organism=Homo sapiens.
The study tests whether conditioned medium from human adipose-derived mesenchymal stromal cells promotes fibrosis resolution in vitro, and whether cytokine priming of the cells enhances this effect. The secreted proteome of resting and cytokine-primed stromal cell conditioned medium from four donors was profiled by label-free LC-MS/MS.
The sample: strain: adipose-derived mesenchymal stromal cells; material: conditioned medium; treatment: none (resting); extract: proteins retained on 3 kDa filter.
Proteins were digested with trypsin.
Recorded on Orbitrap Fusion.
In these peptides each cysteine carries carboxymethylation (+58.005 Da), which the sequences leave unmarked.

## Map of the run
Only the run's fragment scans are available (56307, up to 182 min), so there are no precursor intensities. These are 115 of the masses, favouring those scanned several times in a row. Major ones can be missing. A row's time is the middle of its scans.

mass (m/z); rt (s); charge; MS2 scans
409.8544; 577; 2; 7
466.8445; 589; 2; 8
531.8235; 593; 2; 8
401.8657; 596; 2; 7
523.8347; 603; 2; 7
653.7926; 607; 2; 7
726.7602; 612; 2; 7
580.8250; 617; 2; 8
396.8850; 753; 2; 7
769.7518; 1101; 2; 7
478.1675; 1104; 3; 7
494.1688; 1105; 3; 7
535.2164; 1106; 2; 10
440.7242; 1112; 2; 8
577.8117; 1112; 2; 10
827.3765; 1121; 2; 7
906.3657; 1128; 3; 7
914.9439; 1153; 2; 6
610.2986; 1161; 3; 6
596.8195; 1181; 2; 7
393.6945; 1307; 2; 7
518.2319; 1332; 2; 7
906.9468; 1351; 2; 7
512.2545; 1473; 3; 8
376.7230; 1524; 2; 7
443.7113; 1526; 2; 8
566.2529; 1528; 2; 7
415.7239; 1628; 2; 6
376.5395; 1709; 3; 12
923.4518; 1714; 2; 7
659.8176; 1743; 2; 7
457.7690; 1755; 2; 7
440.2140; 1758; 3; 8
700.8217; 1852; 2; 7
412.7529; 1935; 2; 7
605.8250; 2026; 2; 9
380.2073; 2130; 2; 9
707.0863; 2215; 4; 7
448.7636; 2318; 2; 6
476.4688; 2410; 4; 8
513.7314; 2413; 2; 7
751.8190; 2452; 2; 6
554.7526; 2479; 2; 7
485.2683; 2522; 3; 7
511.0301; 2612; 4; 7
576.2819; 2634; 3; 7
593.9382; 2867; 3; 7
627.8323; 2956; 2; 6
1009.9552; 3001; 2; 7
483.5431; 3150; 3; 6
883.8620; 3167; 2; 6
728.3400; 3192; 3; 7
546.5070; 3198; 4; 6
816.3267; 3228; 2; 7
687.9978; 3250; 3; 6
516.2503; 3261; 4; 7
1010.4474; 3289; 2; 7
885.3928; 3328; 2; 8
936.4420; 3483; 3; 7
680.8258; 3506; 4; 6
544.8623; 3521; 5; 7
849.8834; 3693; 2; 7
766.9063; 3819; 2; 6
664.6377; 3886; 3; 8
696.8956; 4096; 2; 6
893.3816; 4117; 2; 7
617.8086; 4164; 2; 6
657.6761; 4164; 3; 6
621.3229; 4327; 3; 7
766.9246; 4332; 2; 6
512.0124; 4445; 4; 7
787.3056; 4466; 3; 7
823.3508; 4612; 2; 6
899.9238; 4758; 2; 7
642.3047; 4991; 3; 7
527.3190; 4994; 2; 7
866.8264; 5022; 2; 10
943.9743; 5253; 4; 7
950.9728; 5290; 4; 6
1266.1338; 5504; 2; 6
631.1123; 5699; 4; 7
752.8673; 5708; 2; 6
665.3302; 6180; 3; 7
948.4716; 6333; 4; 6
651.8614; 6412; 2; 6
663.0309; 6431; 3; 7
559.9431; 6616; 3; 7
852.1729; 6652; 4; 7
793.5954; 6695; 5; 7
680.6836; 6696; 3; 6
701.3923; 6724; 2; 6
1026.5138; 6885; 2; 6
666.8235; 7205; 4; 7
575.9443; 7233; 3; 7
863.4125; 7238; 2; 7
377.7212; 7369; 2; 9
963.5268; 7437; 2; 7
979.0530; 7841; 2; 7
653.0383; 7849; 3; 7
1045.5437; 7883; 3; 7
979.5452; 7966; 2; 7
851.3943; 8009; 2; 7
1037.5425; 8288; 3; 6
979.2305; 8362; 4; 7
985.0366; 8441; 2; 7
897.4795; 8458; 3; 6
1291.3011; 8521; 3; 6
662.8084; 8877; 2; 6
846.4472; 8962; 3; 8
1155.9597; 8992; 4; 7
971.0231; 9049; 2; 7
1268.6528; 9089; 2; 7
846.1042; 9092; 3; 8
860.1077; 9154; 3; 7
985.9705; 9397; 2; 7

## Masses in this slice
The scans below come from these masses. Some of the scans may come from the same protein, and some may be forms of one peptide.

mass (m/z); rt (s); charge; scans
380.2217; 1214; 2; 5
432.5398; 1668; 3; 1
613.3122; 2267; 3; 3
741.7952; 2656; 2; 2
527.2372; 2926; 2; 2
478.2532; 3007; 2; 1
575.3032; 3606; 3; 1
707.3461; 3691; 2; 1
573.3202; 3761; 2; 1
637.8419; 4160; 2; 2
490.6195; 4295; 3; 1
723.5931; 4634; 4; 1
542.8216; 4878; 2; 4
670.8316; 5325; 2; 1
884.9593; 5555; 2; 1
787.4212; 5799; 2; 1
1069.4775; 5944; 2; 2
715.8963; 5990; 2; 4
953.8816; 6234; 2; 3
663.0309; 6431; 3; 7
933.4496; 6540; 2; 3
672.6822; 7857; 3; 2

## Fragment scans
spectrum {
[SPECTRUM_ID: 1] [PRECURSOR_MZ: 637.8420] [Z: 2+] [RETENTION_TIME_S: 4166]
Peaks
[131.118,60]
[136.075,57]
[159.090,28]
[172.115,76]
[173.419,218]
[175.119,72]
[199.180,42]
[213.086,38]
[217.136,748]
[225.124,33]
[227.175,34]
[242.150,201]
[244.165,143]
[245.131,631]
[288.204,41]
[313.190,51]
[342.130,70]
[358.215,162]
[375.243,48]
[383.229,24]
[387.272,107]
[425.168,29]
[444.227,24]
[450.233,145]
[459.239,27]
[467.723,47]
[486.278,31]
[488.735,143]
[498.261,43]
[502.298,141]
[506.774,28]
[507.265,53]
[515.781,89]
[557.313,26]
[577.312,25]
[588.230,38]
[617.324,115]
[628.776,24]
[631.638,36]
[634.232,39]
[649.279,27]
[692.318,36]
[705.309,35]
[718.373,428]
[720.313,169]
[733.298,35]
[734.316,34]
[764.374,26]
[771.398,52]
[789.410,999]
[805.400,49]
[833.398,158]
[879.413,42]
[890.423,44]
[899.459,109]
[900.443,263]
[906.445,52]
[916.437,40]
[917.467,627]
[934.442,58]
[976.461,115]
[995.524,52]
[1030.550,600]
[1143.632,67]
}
Peak labels: 175.119 y1, 288.204 y2, 387.272 y3, 502.298 y4, 617.324 y5, 718.373 y6, 789.410 y7, 917.467 y8, 459.239 y8 2+, 1030.550 y9, 515.781 y9 2+, 1143.632 y10, 245.131 b2, 358.215 b3, 486.278 b4, 557.313 b5, 771.398 y7-H2O, 899.459 y8-H2O, 900.443 y8-NH3, 450.233 y8-H2O 2+, 506.774 y9-H2O 2+, 507.265 y9-NH3 2+, 217.136 a2, 199.180 int LL-CO, 227.175 int LL, 242.150 int LQ, 313.190 int LQA
Ranked matches:
- MLLQATDDVLR (prob. 0.99)
Source protein: Pentraxin-related protein PTX3 (PTX3, P26022)

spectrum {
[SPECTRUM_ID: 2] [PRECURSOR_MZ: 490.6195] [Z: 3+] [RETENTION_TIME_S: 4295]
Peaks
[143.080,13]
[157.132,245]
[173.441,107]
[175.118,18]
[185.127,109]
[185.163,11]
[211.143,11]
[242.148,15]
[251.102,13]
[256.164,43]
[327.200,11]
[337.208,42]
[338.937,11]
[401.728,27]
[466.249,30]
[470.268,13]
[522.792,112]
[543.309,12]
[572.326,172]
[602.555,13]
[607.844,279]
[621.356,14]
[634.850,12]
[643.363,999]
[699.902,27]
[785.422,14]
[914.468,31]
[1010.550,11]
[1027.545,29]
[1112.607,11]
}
Peak labels: 175.118 y1, 337.208 y5 2+, 401.728 y6 2+, 466.249 y7 2+, 522.792 y8 2+, 572.326 y9 2+, 607.844 y10 2+, 643.363 y11 2+, 699.902 y12 2+, 185.127 b2, 256.164 b3, 327.200 b4, 785.422 y6-NH3, 914.468 y7-NH3, 1027.545 y8-NH3, 634.850 y11-NH3 2+, 157.132 a2, 143.080 int AA, 242.148 int AAV
Ranked matches:
- ALAAVLEELRQTR (prob. 0.99)
Source protein: Pentraxin-related protein PTX3 (PTX3, P26022)

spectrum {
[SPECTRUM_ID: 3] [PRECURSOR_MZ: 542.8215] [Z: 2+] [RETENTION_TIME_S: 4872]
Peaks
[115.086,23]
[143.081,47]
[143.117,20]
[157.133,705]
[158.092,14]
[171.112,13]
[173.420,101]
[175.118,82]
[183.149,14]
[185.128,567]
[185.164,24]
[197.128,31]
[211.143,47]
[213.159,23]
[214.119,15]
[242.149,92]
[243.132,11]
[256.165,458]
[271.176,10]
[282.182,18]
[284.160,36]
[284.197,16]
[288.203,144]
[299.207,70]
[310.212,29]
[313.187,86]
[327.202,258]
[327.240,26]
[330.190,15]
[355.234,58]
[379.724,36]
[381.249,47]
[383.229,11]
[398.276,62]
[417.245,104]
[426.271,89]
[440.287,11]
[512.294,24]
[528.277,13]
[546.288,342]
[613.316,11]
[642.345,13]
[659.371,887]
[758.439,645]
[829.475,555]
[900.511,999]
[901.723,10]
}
Compared with scan 2, the neutral mass is about 385.21 Da lighter. The peaks in common include that scan's b2, b3, b4 and y1. Shifted by that mass, divided by the ion's charge: that scan's y8 2+ to 330.190 (y5 2+ here), y9 2+ to 379.724 (y6 2+ here).
Peak labels: 175.118 y1, 288.203 y2, 417.245 y3, 546.288 y4, 659.371 y5, 330.190 y5 2+, 758.439 y6, 379.724 y6 2+, 829.475 y7, 900.511 y8, 185.128 b2, 256.165 b3, 327.202 b4, 426.271 b5, 158.092 y1-NH3, 271.176 y2-NH3, 528.277 y4-H2O, 642.345 y5-NH3, 157.133 a2, 299.207 a4, 398.276 a5, 115.086 int AA-CO, 143.081 int AA, 143.117 int AV-CO, 171.112 int AV, 185.164 int VL-CO, 213.159 int VL, 242.149 int AAV, 243.132 int LE, 284.197 int AVL, 355.234 int LAAV
Ranked matches:
- ALAAVLEELR (prob. 0.99)
Source protein: Pentraxin-related protein PTX3 (PTX3, P26022)

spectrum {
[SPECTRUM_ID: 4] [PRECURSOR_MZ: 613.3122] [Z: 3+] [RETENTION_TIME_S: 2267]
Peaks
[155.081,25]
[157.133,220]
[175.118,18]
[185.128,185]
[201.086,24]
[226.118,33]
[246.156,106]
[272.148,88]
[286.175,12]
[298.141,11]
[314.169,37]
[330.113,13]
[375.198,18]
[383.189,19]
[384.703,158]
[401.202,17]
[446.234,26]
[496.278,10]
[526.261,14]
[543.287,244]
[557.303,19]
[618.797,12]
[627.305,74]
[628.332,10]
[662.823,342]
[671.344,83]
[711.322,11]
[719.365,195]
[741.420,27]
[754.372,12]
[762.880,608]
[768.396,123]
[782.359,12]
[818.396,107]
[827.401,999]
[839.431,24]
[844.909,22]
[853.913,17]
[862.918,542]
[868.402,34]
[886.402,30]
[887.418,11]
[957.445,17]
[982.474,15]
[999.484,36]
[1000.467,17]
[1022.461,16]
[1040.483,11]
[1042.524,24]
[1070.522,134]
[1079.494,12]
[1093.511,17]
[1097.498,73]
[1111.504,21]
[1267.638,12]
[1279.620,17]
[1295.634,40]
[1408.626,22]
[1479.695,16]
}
Peak labels: 175.118 y1, 246.156 y2, 375.198 y3, 446.234 y4, 543.287 y5, 272.148 y5 2+, 671.344 y7, 768.396 y8, 384.703 y8 2+, 839.431 y9, 1097.498 y11, 627.305 y12 2+, 662.823 y13 2+, 719.365 y14 2+, 762.880 y15 2+, 827.401 y16 2+, 862.918 y17 2+, 185.128 b2, 314.169 b3, 401.202 b4, 741.420 b7, 999.484 b9, 1070.522 b10, 1295.634 b13, 526.261 y5-NH3, 1079.494 y11-H2O, 618.797 y12-NH3 2+, 754.372 y15-NH3 2+, 818.396 y16-H2O 2+, 853.913 y17-H2O 2+, 383.189 b4-H2O, 496.278 b5-H2O, 982.474 b9-NH3, 157.133 a2, 286.175 a3, 1267.638 a13, 155.081 int PG, 201.086 int AE, 226.118 int APG, 298.141 int PAE, 330.113 int PCA
Ranked matches:
- LAESLARPCAPGAPAEAR (prob. 0.99)
Source protein: Pentraxin-related protein PTX3 (PTX3, P26022)

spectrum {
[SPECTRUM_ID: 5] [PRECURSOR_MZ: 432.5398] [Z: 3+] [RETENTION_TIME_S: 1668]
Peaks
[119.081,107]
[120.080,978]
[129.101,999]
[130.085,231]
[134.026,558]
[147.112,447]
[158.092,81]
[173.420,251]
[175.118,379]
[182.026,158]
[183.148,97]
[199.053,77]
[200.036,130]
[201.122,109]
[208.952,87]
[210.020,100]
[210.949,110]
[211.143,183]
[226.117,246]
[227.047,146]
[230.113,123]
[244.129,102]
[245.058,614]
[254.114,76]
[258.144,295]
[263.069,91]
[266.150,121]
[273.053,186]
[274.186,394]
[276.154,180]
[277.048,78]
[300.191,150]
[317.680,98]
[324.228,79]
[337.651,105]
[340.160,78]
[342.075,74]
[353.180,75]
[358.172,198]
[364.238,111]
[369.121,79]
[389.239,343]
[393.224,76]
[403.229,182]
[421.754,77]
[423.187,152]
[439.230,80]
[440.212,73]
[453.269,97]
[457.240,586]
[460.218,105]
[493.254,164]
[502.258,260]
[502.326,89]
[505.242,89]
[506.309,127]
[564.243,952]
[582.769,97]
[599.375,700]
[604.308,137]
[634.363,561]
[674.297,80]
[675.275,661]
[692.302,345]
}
Peak labels: 175.118 y1, 274.186 y2, 403.229 y3, 564.243 y4, 692.302 y5, 358.172 b3, 457.240 b4, 604.308 b5, 158.092 y1-NH3, 674.297 y5-H2O, 675.275 y5-NH3, 337.651 y5-H2O 2+, 582.769 y9-NH3 2+, 226.117 b2-NH3, 340.160 b3-H2O, 439.230 b4-H2O, 440.212 b4-NH3, 120.080 imm. F
Ranked matches:
- NKDVFQCEVR (prob. 0.99)
Source protein: Glia-derived nexin (SERPINE2, P07093)

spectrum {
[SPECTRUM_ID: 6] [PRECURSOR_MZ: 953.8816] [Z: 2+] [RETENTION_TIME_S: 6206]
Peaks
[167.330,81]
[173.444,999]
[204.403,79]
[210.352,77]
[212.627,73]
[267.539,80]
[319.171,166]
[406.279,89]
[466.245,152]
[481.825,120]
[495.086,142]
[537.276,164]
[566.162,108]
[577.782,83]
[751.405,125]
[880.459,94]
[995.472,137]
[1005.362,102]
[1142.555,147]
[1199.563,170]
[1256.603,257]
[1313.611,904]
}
Peak labels: 319.171 y3, 466.245 y4, 537.276 y5, 751.405 y7, 880.459 y8, 995.472 y9, 1142.555 y10, 1199.563 y11, 1256.603 y12, 1313.611 y13, 495.086 b4
Ranked matches:
- N[Deamidated]GCCVGGGFDETLAFSGR (prob. 0.90)
Source protein: Pentraxin-related protein PTX3 (PTX3, P26022)

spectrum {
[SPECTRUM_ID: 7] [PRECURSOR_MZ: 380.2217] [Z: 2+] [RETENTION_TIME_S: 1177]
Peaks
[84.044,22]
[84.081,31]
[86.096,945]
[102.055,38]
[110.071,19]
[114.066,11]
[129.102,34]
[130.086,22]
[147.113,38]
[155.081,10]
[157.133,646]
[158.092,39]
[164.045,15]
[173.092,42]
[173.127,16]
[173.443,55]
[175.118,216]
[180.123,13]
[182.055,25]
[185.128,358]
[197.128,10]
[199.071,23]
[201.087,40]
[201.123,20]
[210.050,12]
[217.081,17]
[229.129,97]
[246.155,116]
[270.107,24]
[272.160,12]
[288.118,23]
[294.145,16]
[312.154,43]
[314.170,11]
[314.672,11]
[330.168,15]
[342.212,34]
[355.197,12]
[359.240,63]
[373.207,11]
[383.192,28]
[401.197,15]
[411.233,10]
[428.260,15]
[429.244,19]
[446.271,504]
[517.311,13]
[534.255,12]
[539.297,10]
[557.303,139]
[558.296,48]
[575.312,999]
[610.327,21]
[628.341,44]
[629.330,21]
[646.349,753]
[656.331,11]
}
Against scan 4, the neutral mass is about 1078.49 Da lighter. Recurring here: scan 4's b2, b3, y1 and y2.
Peak labels: 175.118 y1, 246.155 y2, 359.240 y3, 446.271 y4, 575.312 y5, 646.349 y6, 185.128 b2, 314.170 b3, 158.092 y1-NH3, 229.129 y2-NH3, 342.212 y3-NH3, 428.260 y4-H2O, 429.244 y4-NH3, 557.303 y5-H2O, 628.341 y6-H2O, 314.672 y6-H2O 2+, 383.192 b4-H2O, 157.133 a2, 173.092 int AE-CO, 173.127 int SL-CO, 199.071 int ES-H2O, 201.087 int AE, 201.123 int SL, 217.081 int ES, 270.107 int AES-H2O, 272.160 int SLA, 288.118 int AES, 312.154 int ESL-H2O, 330.168 int ESL, 84.044 imm. E-H2O, 86.096 imm. L/I, 102.055 imm. E
Ranked matches:
- LAESLAR (prob. 0.99)
Source protein: Pentraxin-related protein PTX3 (PTX3, P26022)

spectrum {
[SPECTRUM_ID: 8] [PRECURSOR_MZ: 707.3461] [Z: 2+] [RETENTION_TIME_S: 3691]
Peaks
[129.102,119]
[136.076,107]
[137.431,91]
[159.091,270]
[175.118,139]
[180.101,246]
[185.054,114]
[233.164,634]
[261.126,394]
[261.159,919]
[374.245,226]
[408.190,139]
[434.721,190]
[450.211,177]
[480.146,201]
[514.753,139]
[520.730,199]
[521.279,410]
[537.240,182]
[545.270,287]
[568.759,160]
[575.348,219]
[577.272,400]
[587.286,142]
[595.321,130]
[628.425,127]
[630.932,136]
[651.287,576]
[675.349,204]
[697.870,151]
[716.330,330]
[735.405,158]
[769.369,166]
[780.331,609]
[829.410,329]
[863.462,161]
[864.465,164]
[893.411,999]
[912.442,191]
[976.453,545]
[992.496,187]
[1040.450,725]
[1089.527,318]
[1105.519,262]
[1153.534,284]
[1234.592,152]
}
Peak labels: 175.118 y1, 450.211 y3, 537.240 y4, 651.287 y5, 780.331 y6, 893.411 y7, 1040.450 y8, 520.730 y8 2+, 1153.534 y9, 577.272 y9 2+, 261.159 b2, 374.245 b3, 521.279 b4, 587.286 y5-CH4SO, 716.330 y6-CH4SO, 976.453 y8-CH4SO, 545.270 y9-CH4SO 2+, 568.759 y9-NH3 2+, 233.164 a2, 675.349 p-CH4SO 2+, 261.126 int IM[Oxidation]
Ranked matches:
- LFIM[Oxidation]LENSQM[Oxidation]R (prob. 0.99)
Source protein: Pentraxin-related protein PTX3 (PTX3, P26022)

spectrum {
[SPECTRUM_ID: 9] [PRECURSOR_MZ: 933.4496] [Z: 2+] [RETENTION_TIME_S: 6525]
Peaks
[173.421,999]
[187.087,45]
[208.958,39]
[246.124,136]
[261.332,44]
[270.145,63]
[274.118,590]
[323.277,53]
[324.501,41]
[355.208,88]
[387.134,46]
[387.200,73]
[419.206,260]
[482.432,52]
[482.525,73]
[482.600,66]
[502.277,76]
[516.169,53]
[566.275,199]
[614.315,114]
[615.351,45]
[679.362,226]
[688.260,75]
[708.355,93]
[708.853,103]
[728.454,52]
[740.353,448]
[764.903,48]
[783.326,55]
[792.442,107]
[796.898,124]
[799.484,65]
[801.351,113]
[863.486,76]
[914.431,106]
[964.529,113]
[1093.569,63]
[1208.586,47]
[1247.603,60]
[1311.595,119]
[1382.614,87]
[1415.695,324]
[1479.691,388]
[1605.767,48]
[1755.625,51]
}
Peak labels: 419.206 y3, 566.275 y4, 679.362 y5, 792.442 y6, 863.486 y7, 964.529 y8, 1093.569 y9, 1311.595 y11, 1479.691 y13, 740.353 y13 2+, 796.898 y14 2+, 274.118 b2, 387.200 b3, 355.208 y3-CH4SO, 502.277 y4-CH4SO, 799.484 y7-CH4SO, 1247.603 y11-CH4SO, 1415.695 y13-CH4SO, 708.355 y13-CH4SO 2+, 246.124 a2, 387.134 int PAGC, 708.853 y13-CH4SO 2+ M+1
Ranked matches:
- SWLPAGCETAILFPM[Oxidation]R (prob. 0.99)
Source protein: Pentraxin-related protein PTX3 (PTX3, P26022)

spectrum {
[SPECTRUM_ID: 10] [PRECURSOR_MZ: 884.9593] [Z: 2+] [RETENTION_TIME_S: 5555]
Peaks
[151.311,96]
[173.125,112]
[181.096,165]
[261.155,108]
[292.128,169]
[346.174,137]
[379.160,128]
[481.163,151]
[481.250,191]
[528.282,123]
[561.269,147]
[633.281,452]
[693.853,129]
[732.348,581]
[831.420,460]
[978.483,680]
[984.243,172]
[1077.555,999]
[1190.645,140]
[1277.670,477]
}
Peak labels: 261.155 y2, 633.281 y6, 732.348 y7, 831.420 y8, 978.483 y9, 1077.555 y10, 1190.645 y11, 1277.670 y12, 346.174 b3-H2O, 561.269 b5-H2O, 173.125 a2, 292.128 int YQ, 379.160 int SYQ
Ranked matches:
- LSYQSIVFVVGGEENK (prob. 0.99)
Source protein: Pentraxin-related protein PTX3 (PTX3, P26022)

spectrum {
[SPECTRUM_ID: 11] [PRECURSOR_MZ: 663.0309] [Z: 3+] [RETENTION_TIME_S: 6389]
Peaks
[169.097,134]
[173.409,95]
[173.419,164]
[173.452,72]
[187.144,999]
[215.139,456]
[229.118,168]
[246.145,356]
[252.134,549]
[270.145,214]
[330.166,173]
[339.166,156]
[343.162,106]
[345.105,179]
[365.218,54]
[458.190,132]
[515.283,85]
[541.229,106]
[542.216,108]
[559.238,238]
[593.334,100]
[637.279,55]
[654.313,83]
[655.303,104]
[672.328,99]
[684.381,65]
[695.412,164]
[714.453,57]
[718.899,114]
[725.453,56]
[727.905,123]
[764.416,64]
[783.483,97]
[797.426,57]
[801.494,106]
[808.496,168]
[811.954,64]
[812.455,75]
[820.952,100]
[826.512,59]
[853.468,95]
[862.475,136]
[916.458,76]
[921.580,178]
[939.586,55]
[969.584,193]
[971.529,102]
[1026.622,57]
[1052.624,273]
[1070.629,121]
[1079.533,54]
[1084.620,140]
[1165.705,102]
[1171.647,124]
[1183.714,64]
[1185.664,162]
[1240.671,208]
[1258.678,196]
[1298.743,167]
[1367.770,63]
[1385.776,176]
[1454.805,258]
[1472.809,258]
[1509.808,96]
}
Peak labels: 1385.776 y12, 215.139 b2, 764.416 b14 2+, 1367.770 y12-H2O, 684.381 y12-H2O 2+, 1509.808 b14-H2O, 187.144 a2
Ranked matches:
- LTSALDELLQATRDAGRR as its M+1 isotope (prob. 0.30)
Source protein: Pentraxin-related protein PTX3 (PTX3, P26022), if the peptide is right

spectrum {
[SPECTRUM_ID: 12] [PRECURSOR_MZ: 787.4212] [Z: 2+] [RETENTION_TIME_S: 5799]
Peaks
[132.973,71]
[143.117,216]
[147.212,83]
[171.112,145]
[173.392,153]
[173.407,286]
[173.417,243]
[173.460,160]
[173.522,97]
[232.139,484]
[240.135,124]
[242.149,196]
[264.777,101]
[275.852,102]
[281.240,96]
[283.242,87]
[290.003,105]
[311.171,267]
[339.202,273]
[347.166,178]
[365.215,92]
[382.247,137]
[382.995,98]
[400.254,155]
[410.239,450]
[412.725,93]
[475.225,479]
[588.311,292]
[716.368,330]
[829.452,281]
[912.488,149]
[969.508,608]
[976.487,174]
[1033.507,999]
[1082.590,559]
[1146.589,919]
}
Peak labels: 232.139 y2, 347.166 y3, 475.225 y5, 588.311 y6, 716.368 y7, 829.452 y8, 976.487 y9, 1033.507 y10, 1146.589 y11, 171.112 b2, 242.149 b3, 912.488 y9-CH4SO, 311.171 b4-H2O, 410.239 b5-H2O, 969.508 b10-NH3, 1082.590 b11-NH3, 143.117 a2
Ranked matches:
- GIASVLGM[Oxidation]LQLGADGR (prob. 0.99)
Source protein: Glia-derived nexin (SERPINE2, P07093)

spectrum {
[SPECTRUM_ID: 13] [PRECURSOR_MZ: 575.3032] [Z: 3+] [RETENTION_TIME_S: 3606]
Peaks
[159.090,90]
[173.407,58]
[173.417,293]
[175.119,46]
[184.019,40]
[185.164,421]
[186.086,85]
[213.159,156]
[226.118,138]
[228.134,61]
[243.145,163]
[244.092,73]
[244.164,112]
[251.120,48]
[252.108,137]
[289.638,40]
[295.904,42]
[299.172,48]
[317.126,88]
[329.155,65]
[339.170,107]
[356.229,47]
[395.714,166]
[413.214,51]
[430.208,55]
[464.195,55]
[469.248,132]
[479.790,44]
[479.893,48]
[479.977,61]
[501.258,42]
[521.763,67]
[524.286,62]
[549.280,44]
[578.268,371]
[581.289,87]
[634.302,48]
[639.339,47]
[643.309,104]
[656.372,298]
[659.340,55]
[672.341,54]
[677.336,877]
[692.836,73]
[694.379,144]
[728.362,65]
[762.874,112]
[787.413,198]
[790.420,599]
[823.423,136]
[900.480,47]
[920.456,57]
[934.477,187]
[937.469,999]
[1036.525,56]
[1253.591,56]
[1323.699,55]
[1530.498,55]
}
Peak labels: 244.164 y2, 656.372 y6, 787.413 y7, 934.477 y8, 524.286 y9 2+, 252.108 b2, 578.268 b6, 289.638 b6 2+, 677.336 b7, 339.170 b7 2+, 790.420 b8, 395.714 b8 2+, 469.248 b9 2+, 639.339 y6-NH3, 920.456 b9-NH3, 185.164 int VL-CO, 186.086 int GQ, 213.159 int VL, 228.134 int IN, 243.145 int NK, 299.172 int GQI, 317.126 int MGQ, 356.229 int INK, 413.214 int GQIN, 430.208 int MGQI, 464.195 int FMGQ
Ranked matches:
- HNPTGAVLFMGQINKP (prob. 0.99)
Source protein: Glia-derived nexin (SERPINE2, P07093)

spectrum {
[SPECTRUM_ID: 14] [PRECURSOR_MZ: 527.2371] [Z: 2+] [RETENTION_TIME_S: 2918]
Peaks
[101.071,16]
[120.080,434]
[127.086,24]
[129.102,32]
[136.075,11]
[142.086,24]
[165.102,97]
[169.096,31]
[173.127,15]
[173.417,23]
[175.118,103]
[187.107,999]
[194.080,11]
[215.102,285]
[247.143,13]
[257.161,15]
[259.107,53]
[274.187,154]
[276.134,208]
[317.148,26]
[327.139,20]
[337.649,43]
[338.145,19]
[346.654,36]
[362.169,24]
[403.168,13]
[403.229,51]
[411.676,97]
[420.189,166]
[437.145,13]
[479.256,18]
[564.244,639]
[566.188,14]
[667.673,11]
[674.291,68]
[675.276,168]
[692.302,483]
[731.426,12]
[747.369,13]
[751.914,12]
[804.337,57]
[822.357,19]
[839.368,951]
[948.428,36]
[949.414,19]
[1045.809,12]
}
Compared with scan 5, this peptide measures about 242.14 Da lighter. The peaks in common include scan 5's y1, y2, y3, y4 and y5. Moved by the same mass: that scan's b4 to 215.102 (b2 here), b5 to 362.169 (b3 here).
Peak labels: 175.118 y1, 274.187 y2, 403.229 y3, 564.244 y4, 692.302 y5, 346.654 y5 2+, 839.368 y6, 420.189 y6 2+, 215.102 b2, 362.169 b3, 257.161 y2-NH3, 674.291 y5-H2O, 675.276 y5-NH3, 337.649 y5-H2O 2+, 338.145 y5-NH3 2+, 411.676 y6-NH3 2+, 187.107 a2, 247.143 int VF, 276.134 int FQ, 437.145 int FQC, 566.188 int FQCE, 101.071 imm. Q, 120.080 imm. F
Ranked matches:
- DVFQCEVR (prob. 0.99)
Source protein: Glia-derived nexin (SERPINE2, P07093)

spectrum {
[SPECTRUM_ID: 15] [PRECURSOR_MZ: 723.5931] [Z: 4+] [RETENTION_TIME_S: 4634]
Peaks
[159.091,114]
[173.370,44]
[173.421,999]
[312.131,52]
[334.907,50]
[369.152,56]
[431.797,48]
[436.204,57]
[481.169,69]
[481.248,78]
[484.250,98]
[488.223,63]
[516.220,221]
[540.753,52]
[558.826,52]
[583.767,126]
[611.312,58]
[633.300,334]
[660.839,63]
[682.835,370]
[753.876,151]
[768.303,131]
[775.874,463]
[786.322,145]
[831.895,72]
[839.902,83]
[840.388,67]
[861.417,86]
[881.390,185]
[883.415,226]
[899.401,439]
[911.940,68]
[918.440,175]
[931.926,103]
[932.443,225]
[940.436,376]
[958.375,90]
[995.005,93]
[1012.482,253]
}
Peak labels: none made
Ranked matches: no confident match

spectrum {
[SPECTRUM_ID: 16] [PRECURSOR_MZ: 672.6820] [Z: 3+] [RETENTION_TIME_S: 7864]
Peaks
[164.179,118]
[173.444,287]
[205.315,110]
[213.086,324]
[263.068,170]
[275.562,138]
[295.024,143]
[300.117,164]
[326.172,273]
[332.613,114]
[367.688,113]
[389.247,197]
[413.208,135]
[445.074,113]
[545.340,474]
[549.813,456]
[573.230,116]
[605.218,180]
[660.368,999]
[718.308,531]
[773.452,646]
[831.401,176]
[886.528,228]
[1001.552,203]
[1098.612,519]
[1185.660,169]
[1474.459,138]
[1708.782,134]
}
Peak labels: 389.247 y3, 545.340 y5, 660.368 y6, 773.452 y7, 886.528 y8, 1001.552 y9, 1098.612 y10, 549.813 y10 2+, 1185.660 y11, 263.068 b2, 605.218 b5, 718.308 b6, 831.401 b7, 213.086 int PD, 300.117 int SPD, 326.172 int PDL
Ranked matches:
- DM[Oxidation]IDNLLSPDLIDGVLTR (prob. 0.99)
Source protein: Glia-derived nexin (SERPINE2, P07093)

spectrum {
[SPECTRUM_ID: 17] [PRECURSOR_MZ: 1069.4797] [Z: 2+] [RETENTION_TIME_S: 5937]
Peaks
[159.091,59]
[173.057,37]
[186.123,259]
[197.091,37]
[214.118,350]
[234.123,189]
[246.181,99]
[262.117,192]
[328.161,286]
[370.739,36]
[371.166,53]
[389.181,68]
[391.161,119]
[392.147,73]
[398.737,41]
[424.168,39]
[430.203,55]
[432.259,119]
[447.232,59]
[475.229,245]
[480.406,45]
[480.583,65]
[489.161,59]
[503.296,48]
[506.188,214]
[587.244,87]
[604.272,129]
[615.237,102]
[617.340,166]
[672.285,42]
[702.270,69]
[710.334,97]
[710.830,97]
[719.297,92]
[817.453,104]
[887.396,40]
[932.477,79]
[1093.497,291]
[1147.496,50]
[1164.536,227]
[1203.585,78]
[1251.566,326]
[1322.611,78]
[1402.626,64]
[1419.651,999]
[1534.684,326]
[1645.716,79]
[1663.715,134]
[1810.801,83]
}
Peak labels: 246.181 y2, 432.259 y3, 503.296 y4, 617.340 y5, 817.453 y7, 932.477 y8, 1093.497 y9, 1164.536 y10, 1251.566 y11, 1322.611 y12, 1419.651 y13, 710.334 y13 2+, 1534.684 y14, 1663.715 y15, 1810.801 y16, 214.118 b2, 328.161 b3, 475.229 b4, 604.272 b5, 719.297 b6, 887.396 b8, 1147.496 y10-NH3, 1402.626 y13-NH3, 1645.716 y15-H2O, 197.091 b2-NH3, 587.244 b5-NH3, 702.270 b6-NH3, 186.123 a2, 447.232 a4, 234.123 int NF-CO, 262.117 int NF, 391.161 int NFE, 392.147 int FED, 506.188 int NFED, 159.091 imm. W, 710.830 y13 2+ M+1
Ranked matches:
- NVNFEDPASACDSINAWVK (prob. 0.99)
Source protein: Glia-derived nexin (SERPINE2, P07093)

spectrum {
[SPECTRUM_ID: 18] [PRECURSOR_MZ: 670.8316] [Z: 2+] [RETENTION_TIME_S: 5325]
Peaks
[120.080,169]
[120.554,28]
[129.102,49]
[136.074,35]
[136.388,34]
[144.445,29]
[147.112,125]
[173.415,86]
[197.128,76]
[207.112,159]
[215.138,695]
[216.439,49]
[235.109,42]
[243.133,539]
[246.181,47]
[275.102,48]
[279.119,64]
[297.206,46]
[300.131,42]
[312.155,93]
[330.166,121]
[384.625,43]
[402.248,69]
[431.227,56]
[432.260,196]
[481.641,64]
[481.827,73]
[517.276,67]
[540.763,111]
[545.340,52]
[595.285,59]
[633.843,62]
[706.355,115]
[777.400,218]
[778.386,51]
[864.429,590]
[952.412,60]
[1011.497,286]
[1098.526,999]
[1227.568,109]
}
Peak labels: 147.112 y1, 246.181 y2, 432.260 y3, 545.340 y4, 706.355 y5, 777.400 y6, 864.429 y7, 1011.497 y8, 1098.526 y9, 1227.568 y10, 243.133 b2, 330.166 b3, 129.102 y1-H2O, 540.763 y9-H2O 2+, 312.155 b3-H2O, 215.138 a2, 207.112 int SF-CO, 235.109 int SF, 120.080 imm. F
Ranked matches:
- LESFSACIWVK (prob. 0.99)
Source protein: Pentraxin-related protein PTX3 (PTX3, P26022)

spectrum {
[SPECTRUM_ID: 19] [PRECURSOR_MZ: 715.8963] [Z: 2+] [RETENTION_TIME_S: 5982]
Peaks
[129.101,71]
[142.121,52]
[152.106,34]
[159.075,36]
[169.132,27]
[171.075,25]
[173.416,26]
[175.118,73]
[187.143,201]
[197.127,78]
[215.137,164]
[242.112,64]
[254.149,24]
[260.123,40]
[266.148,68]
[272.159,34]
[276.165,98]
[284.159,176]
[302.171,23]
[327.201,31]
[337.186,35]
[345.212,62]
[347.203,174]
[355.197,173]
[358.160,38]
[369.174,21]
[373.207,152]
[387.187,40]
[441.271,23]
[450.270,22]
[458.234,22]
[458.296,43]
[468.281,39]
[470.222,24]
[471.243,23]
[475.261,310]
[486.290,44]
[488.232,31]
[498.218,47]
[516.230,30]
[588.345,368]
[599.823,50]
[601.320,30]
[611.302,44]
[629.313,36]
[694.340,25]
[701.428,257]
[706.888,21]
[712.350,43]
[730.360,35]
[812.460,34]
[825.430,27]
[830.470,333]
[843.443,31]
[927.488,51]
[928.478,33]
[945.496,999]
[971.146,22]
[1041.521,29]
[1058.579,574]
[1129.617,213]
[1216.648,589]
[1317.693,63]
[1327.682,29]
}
Peak labels: 175.118 y1, 276.165 y2, 347.203 y3, 475.261 y4, 588.345 y5, 701.428 y6, 830.470 y7, 945.496 y8, 1058.579 y9, 1129.617 y10, 1216.648 y11, 1317.693 y12, 215.137 b2, 302.171 b3, 373.207 b4, 486.290 b5, 601.320 b6, 730.360 b7, 843.443 b8, 458.234 y4-NH3, 812.460 y7-H2O, 927.488 y8-H2O, 928.478 y8-NH3, 599.823 y11-H2O 2+, 197.127 b2-H2O, 284.159 b3-H2O, 355.197 b4-H2O, 468.281 b5-H2O, 712.350 b7-H2O, 825.430 b8-H2O, 187.143 a2, 345.212 a4, 458.296 a5, 706.888 p-H2O 2+, 159.075 int SA, 242.112 int TSA-H2O, 254.149 int SAL-H2O, 260.123 int TSA, 272.159 int SAL, 358.160 int LDE, 387.187 int SALD, 471.243 int LDEL
Ranked matches:
- LTSALDELLQATR (prob. 0.99)
Source protein: Pentraxin-related protein PTX3 (PTX3, P26022)

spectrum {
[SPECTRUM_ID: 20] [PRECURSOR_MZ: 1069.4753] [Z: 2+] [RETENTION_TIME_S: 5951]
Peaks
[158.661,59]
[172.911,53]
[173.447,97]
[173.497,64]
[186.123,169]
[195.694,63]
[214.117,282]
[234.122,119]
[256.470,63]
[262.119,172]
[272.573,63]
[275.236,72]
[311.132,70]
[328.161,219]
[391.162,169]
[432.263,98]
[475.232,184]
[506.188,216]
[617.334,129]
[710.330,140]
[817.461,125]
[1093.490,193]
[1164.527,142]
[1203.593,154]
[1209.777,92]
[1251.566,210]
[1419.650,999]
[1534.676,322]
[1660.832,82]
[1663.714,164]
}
Same precursor as scan 17 and at about the same time. The peaks in common include scan 17's y7, y9, y10, y11, y13, y13 2+, y14 and y15.
Peak labels: 432.263 y3, 617.334 y5, 817.461 y7, 1093.490 y9, 1164.527 y10, 1251.566 y11, 1419.650 y13, 710.330 y13 2+, 1534.676 y14, 1663.714 y15, 214.117 b2, 328.161 b3, 475.232 b4, 311.132 b3-NH3, 186.123 a2, 234.122 int NF-CO, 262.119 int NF, 391.162 int NFE, 506.188 int NFED
Ranked matches:
- NVNFEDPASACDSINAWVK (prob. 0.99)
Source protein: Glia-derived nexin (SERPINE2, P07093)

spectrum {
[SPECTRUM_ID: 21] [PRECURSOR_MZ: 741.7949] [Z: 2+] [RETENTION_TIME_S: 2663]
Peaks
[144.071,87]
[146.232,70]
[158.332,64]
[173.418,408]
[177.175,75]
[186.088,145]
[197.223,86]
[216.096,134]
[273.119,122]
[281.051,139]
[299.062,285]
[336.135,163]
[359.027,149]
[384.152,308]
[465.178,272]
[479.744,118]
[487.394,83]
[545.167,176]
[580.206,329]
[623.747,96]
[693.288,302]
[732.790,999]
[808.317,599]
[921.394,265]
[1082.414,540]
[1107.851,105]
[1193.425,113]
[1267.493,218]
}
Peak labels: 336.135 y2, 465.178 y3, 580.206 y4, 693.288 y5, 808.317 y6, 921.394 y7, 1082.414 y8, 1267.493 y10, 216.096 b2, 273.119 b3, 384.152 b4-NH3, 545.167 b5-NH3, 732.790 p-H2O 2+, 186.088 int GQ
Ranked matches:
- QSGQCLDIDECR (prob. 0.99)
Source protein: Fibulin-5 (FBLN5, Q9UBX5)

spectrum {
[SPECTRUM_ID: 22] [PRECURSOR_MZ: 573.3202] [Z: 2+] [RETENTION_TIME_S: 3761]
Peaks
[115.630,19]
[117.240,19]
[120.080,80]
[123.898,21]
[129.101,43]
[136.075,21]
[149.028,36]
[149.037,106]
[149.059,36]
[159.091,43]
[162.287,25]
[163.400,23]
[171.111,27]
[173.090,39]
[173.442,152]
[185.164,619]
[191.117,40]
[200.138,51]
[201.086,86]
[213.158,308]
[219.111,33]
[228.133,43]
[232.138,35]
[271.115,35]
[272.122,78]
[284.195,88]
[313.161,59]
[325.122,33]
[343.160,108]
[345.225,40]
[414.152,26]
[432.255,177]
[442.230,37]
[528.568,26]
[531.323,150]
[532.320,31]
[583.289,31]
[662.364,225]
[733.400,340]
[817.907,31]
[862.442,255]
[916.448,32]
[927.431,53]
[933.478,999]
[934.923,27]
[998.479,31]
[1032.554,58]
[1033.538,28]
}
Peak labels: 232.138 y2, 345.225 y3, 432.255 y4, 531.323 y5, 662.364 y6, 733.400 y7, 862.442 y8, 933.478 y9, 1032.554 y10, 213.158 b2, 284.195 b3, 916.448 y9-NH3, 185.164 a2, 171.111 int VA, 173.090 int AE-CO, 201.086 int AE, 272.122 int AEA
Ranked matches:
- LVAEAMVSLGR (prob. 0.99)
Source protein: Pentraxin-related protein PTX3 (PTX3, P26022)

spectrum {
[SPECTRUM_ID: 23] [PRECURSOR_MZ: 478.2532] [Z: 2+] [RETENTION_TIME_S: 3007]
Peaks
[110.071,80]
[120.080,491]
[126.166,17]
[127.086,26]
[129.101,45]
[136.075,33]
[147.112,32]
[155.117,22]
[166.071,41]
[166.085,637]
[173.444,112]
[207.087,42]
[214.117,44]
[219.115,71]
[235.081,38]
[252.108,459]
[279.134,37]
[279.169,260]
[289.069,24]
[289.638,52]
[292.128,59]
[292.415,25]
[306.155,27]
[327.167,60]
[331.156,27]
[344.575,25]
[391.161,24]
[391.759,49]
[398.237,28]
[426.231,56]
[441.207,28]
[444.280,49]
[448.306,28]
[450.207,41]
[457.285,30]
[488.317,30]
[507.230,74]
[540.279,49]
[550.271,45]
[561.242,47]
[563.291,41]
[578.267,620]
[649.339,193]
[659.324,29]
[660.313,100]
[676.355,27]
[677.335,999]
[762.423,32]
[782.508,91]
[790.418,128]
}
Against scan 13, the neutral mass is about 768.40 Da lighter. Recurring here: that scan's b2, b6, b6 2+, b7 and b8. Moved by the same mass: scan 13's y8 to 166.085 (y1 here).
Peak labels: 166.085 y1, 279.169 y2, 252.108 b2, 450.207 b4, 507.230 b5, 578.267 b6, 289.638 b6 2+, 677.335 b7, 790.418 b8, 235.081 b2-NH3, 561.242 b6-NH3, 659.324 b7-H2O, 660.313 b7-NH3, 550.271 a6, 649.339 a7, 762.423 a8, 327.167 int PTGA, 426.231 int PTGAV, 110.071 imm. H, 120.080 imm. F
Ranked matches:
- HNPTGAVLF (prob. 0.99)
Source protein: Glia-derived nexin (SERPINE2, P07093)

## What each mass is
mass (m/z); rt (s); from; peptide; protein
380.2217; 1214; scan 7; LAESLAR; PTX3
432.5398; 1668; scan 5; NKDVFQCEVR; SERPINE2
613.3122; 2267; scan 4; LAESLARPCAPGAPAEAR; PTX3
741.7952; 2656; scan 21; QSGQCLDIDECR; FBLN5
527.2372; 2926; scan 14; DVFQCEVR; SERPINE2
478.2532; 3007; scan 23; HNPTGAVLF; SERPINE2
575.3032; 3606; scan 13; HNPTGAVLFMGQINKP; SERPINE2
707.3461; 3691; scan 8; LFIM[Oxidation]LENSQM[Oxidation]R; PTX3
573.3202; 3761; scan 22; LVAEAMVSLGR; PTX3
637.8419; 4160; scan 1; MLLQATDDVLR; PTX3
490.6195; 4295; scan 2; ALAAVLEELRQTR; PTX3
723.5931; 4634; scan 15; unknown; -
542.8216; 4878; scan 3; ALAAVLEELR; PTX3
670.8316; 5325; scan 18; LESFSACIWVK; PTX3
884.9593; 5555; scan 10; LSYQSIVFVVGGEENK; PTX3
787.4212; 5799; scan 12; GIASVLGM[Oxidation]LQLGADGR; SERPINE2
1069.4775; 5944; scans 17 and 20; NVNFEDPASACDSINAWVK; SERPINE2
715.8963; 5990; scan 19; LTSALDELLQATR; PTX3
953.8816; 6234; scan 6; N[Deamidated]GCCVGGGFDETLAFSGR; PTX3
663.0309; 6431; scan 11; LTSALDELLQATRDAGRR as its M+1 isotope (only a guess); PTX3, if the peptide is right
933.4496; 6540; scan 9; SWLPAGCETAILFPM[Oxidation]R; PTX3
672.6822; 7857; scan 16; DM[Oxidation]IDNLLSPDLIDGVLTR; SERPINE2

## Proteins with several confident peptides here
- Scans 1, 2, 3, 4, 6, 7, 8, 9, 10, 18, 19 and 22: 12 peptides of Pentraxin-related protein PTX3 (PTX3, P26022). These scans cover residues 59-69, 72-82, 95-125, 148-160, 173-188, 204-214, 240-266 and 315-332 of its 381 residues. Scan 11 may belong here too.
- Scans 5, 12, 13, 14, 16, 17, 20 and 23: 7 peptides of Glia-derived nexin (SERPINE2, P07093). These scans cover residues 57-72, 130-158, 163-180 and 383-398 of its 398 residues.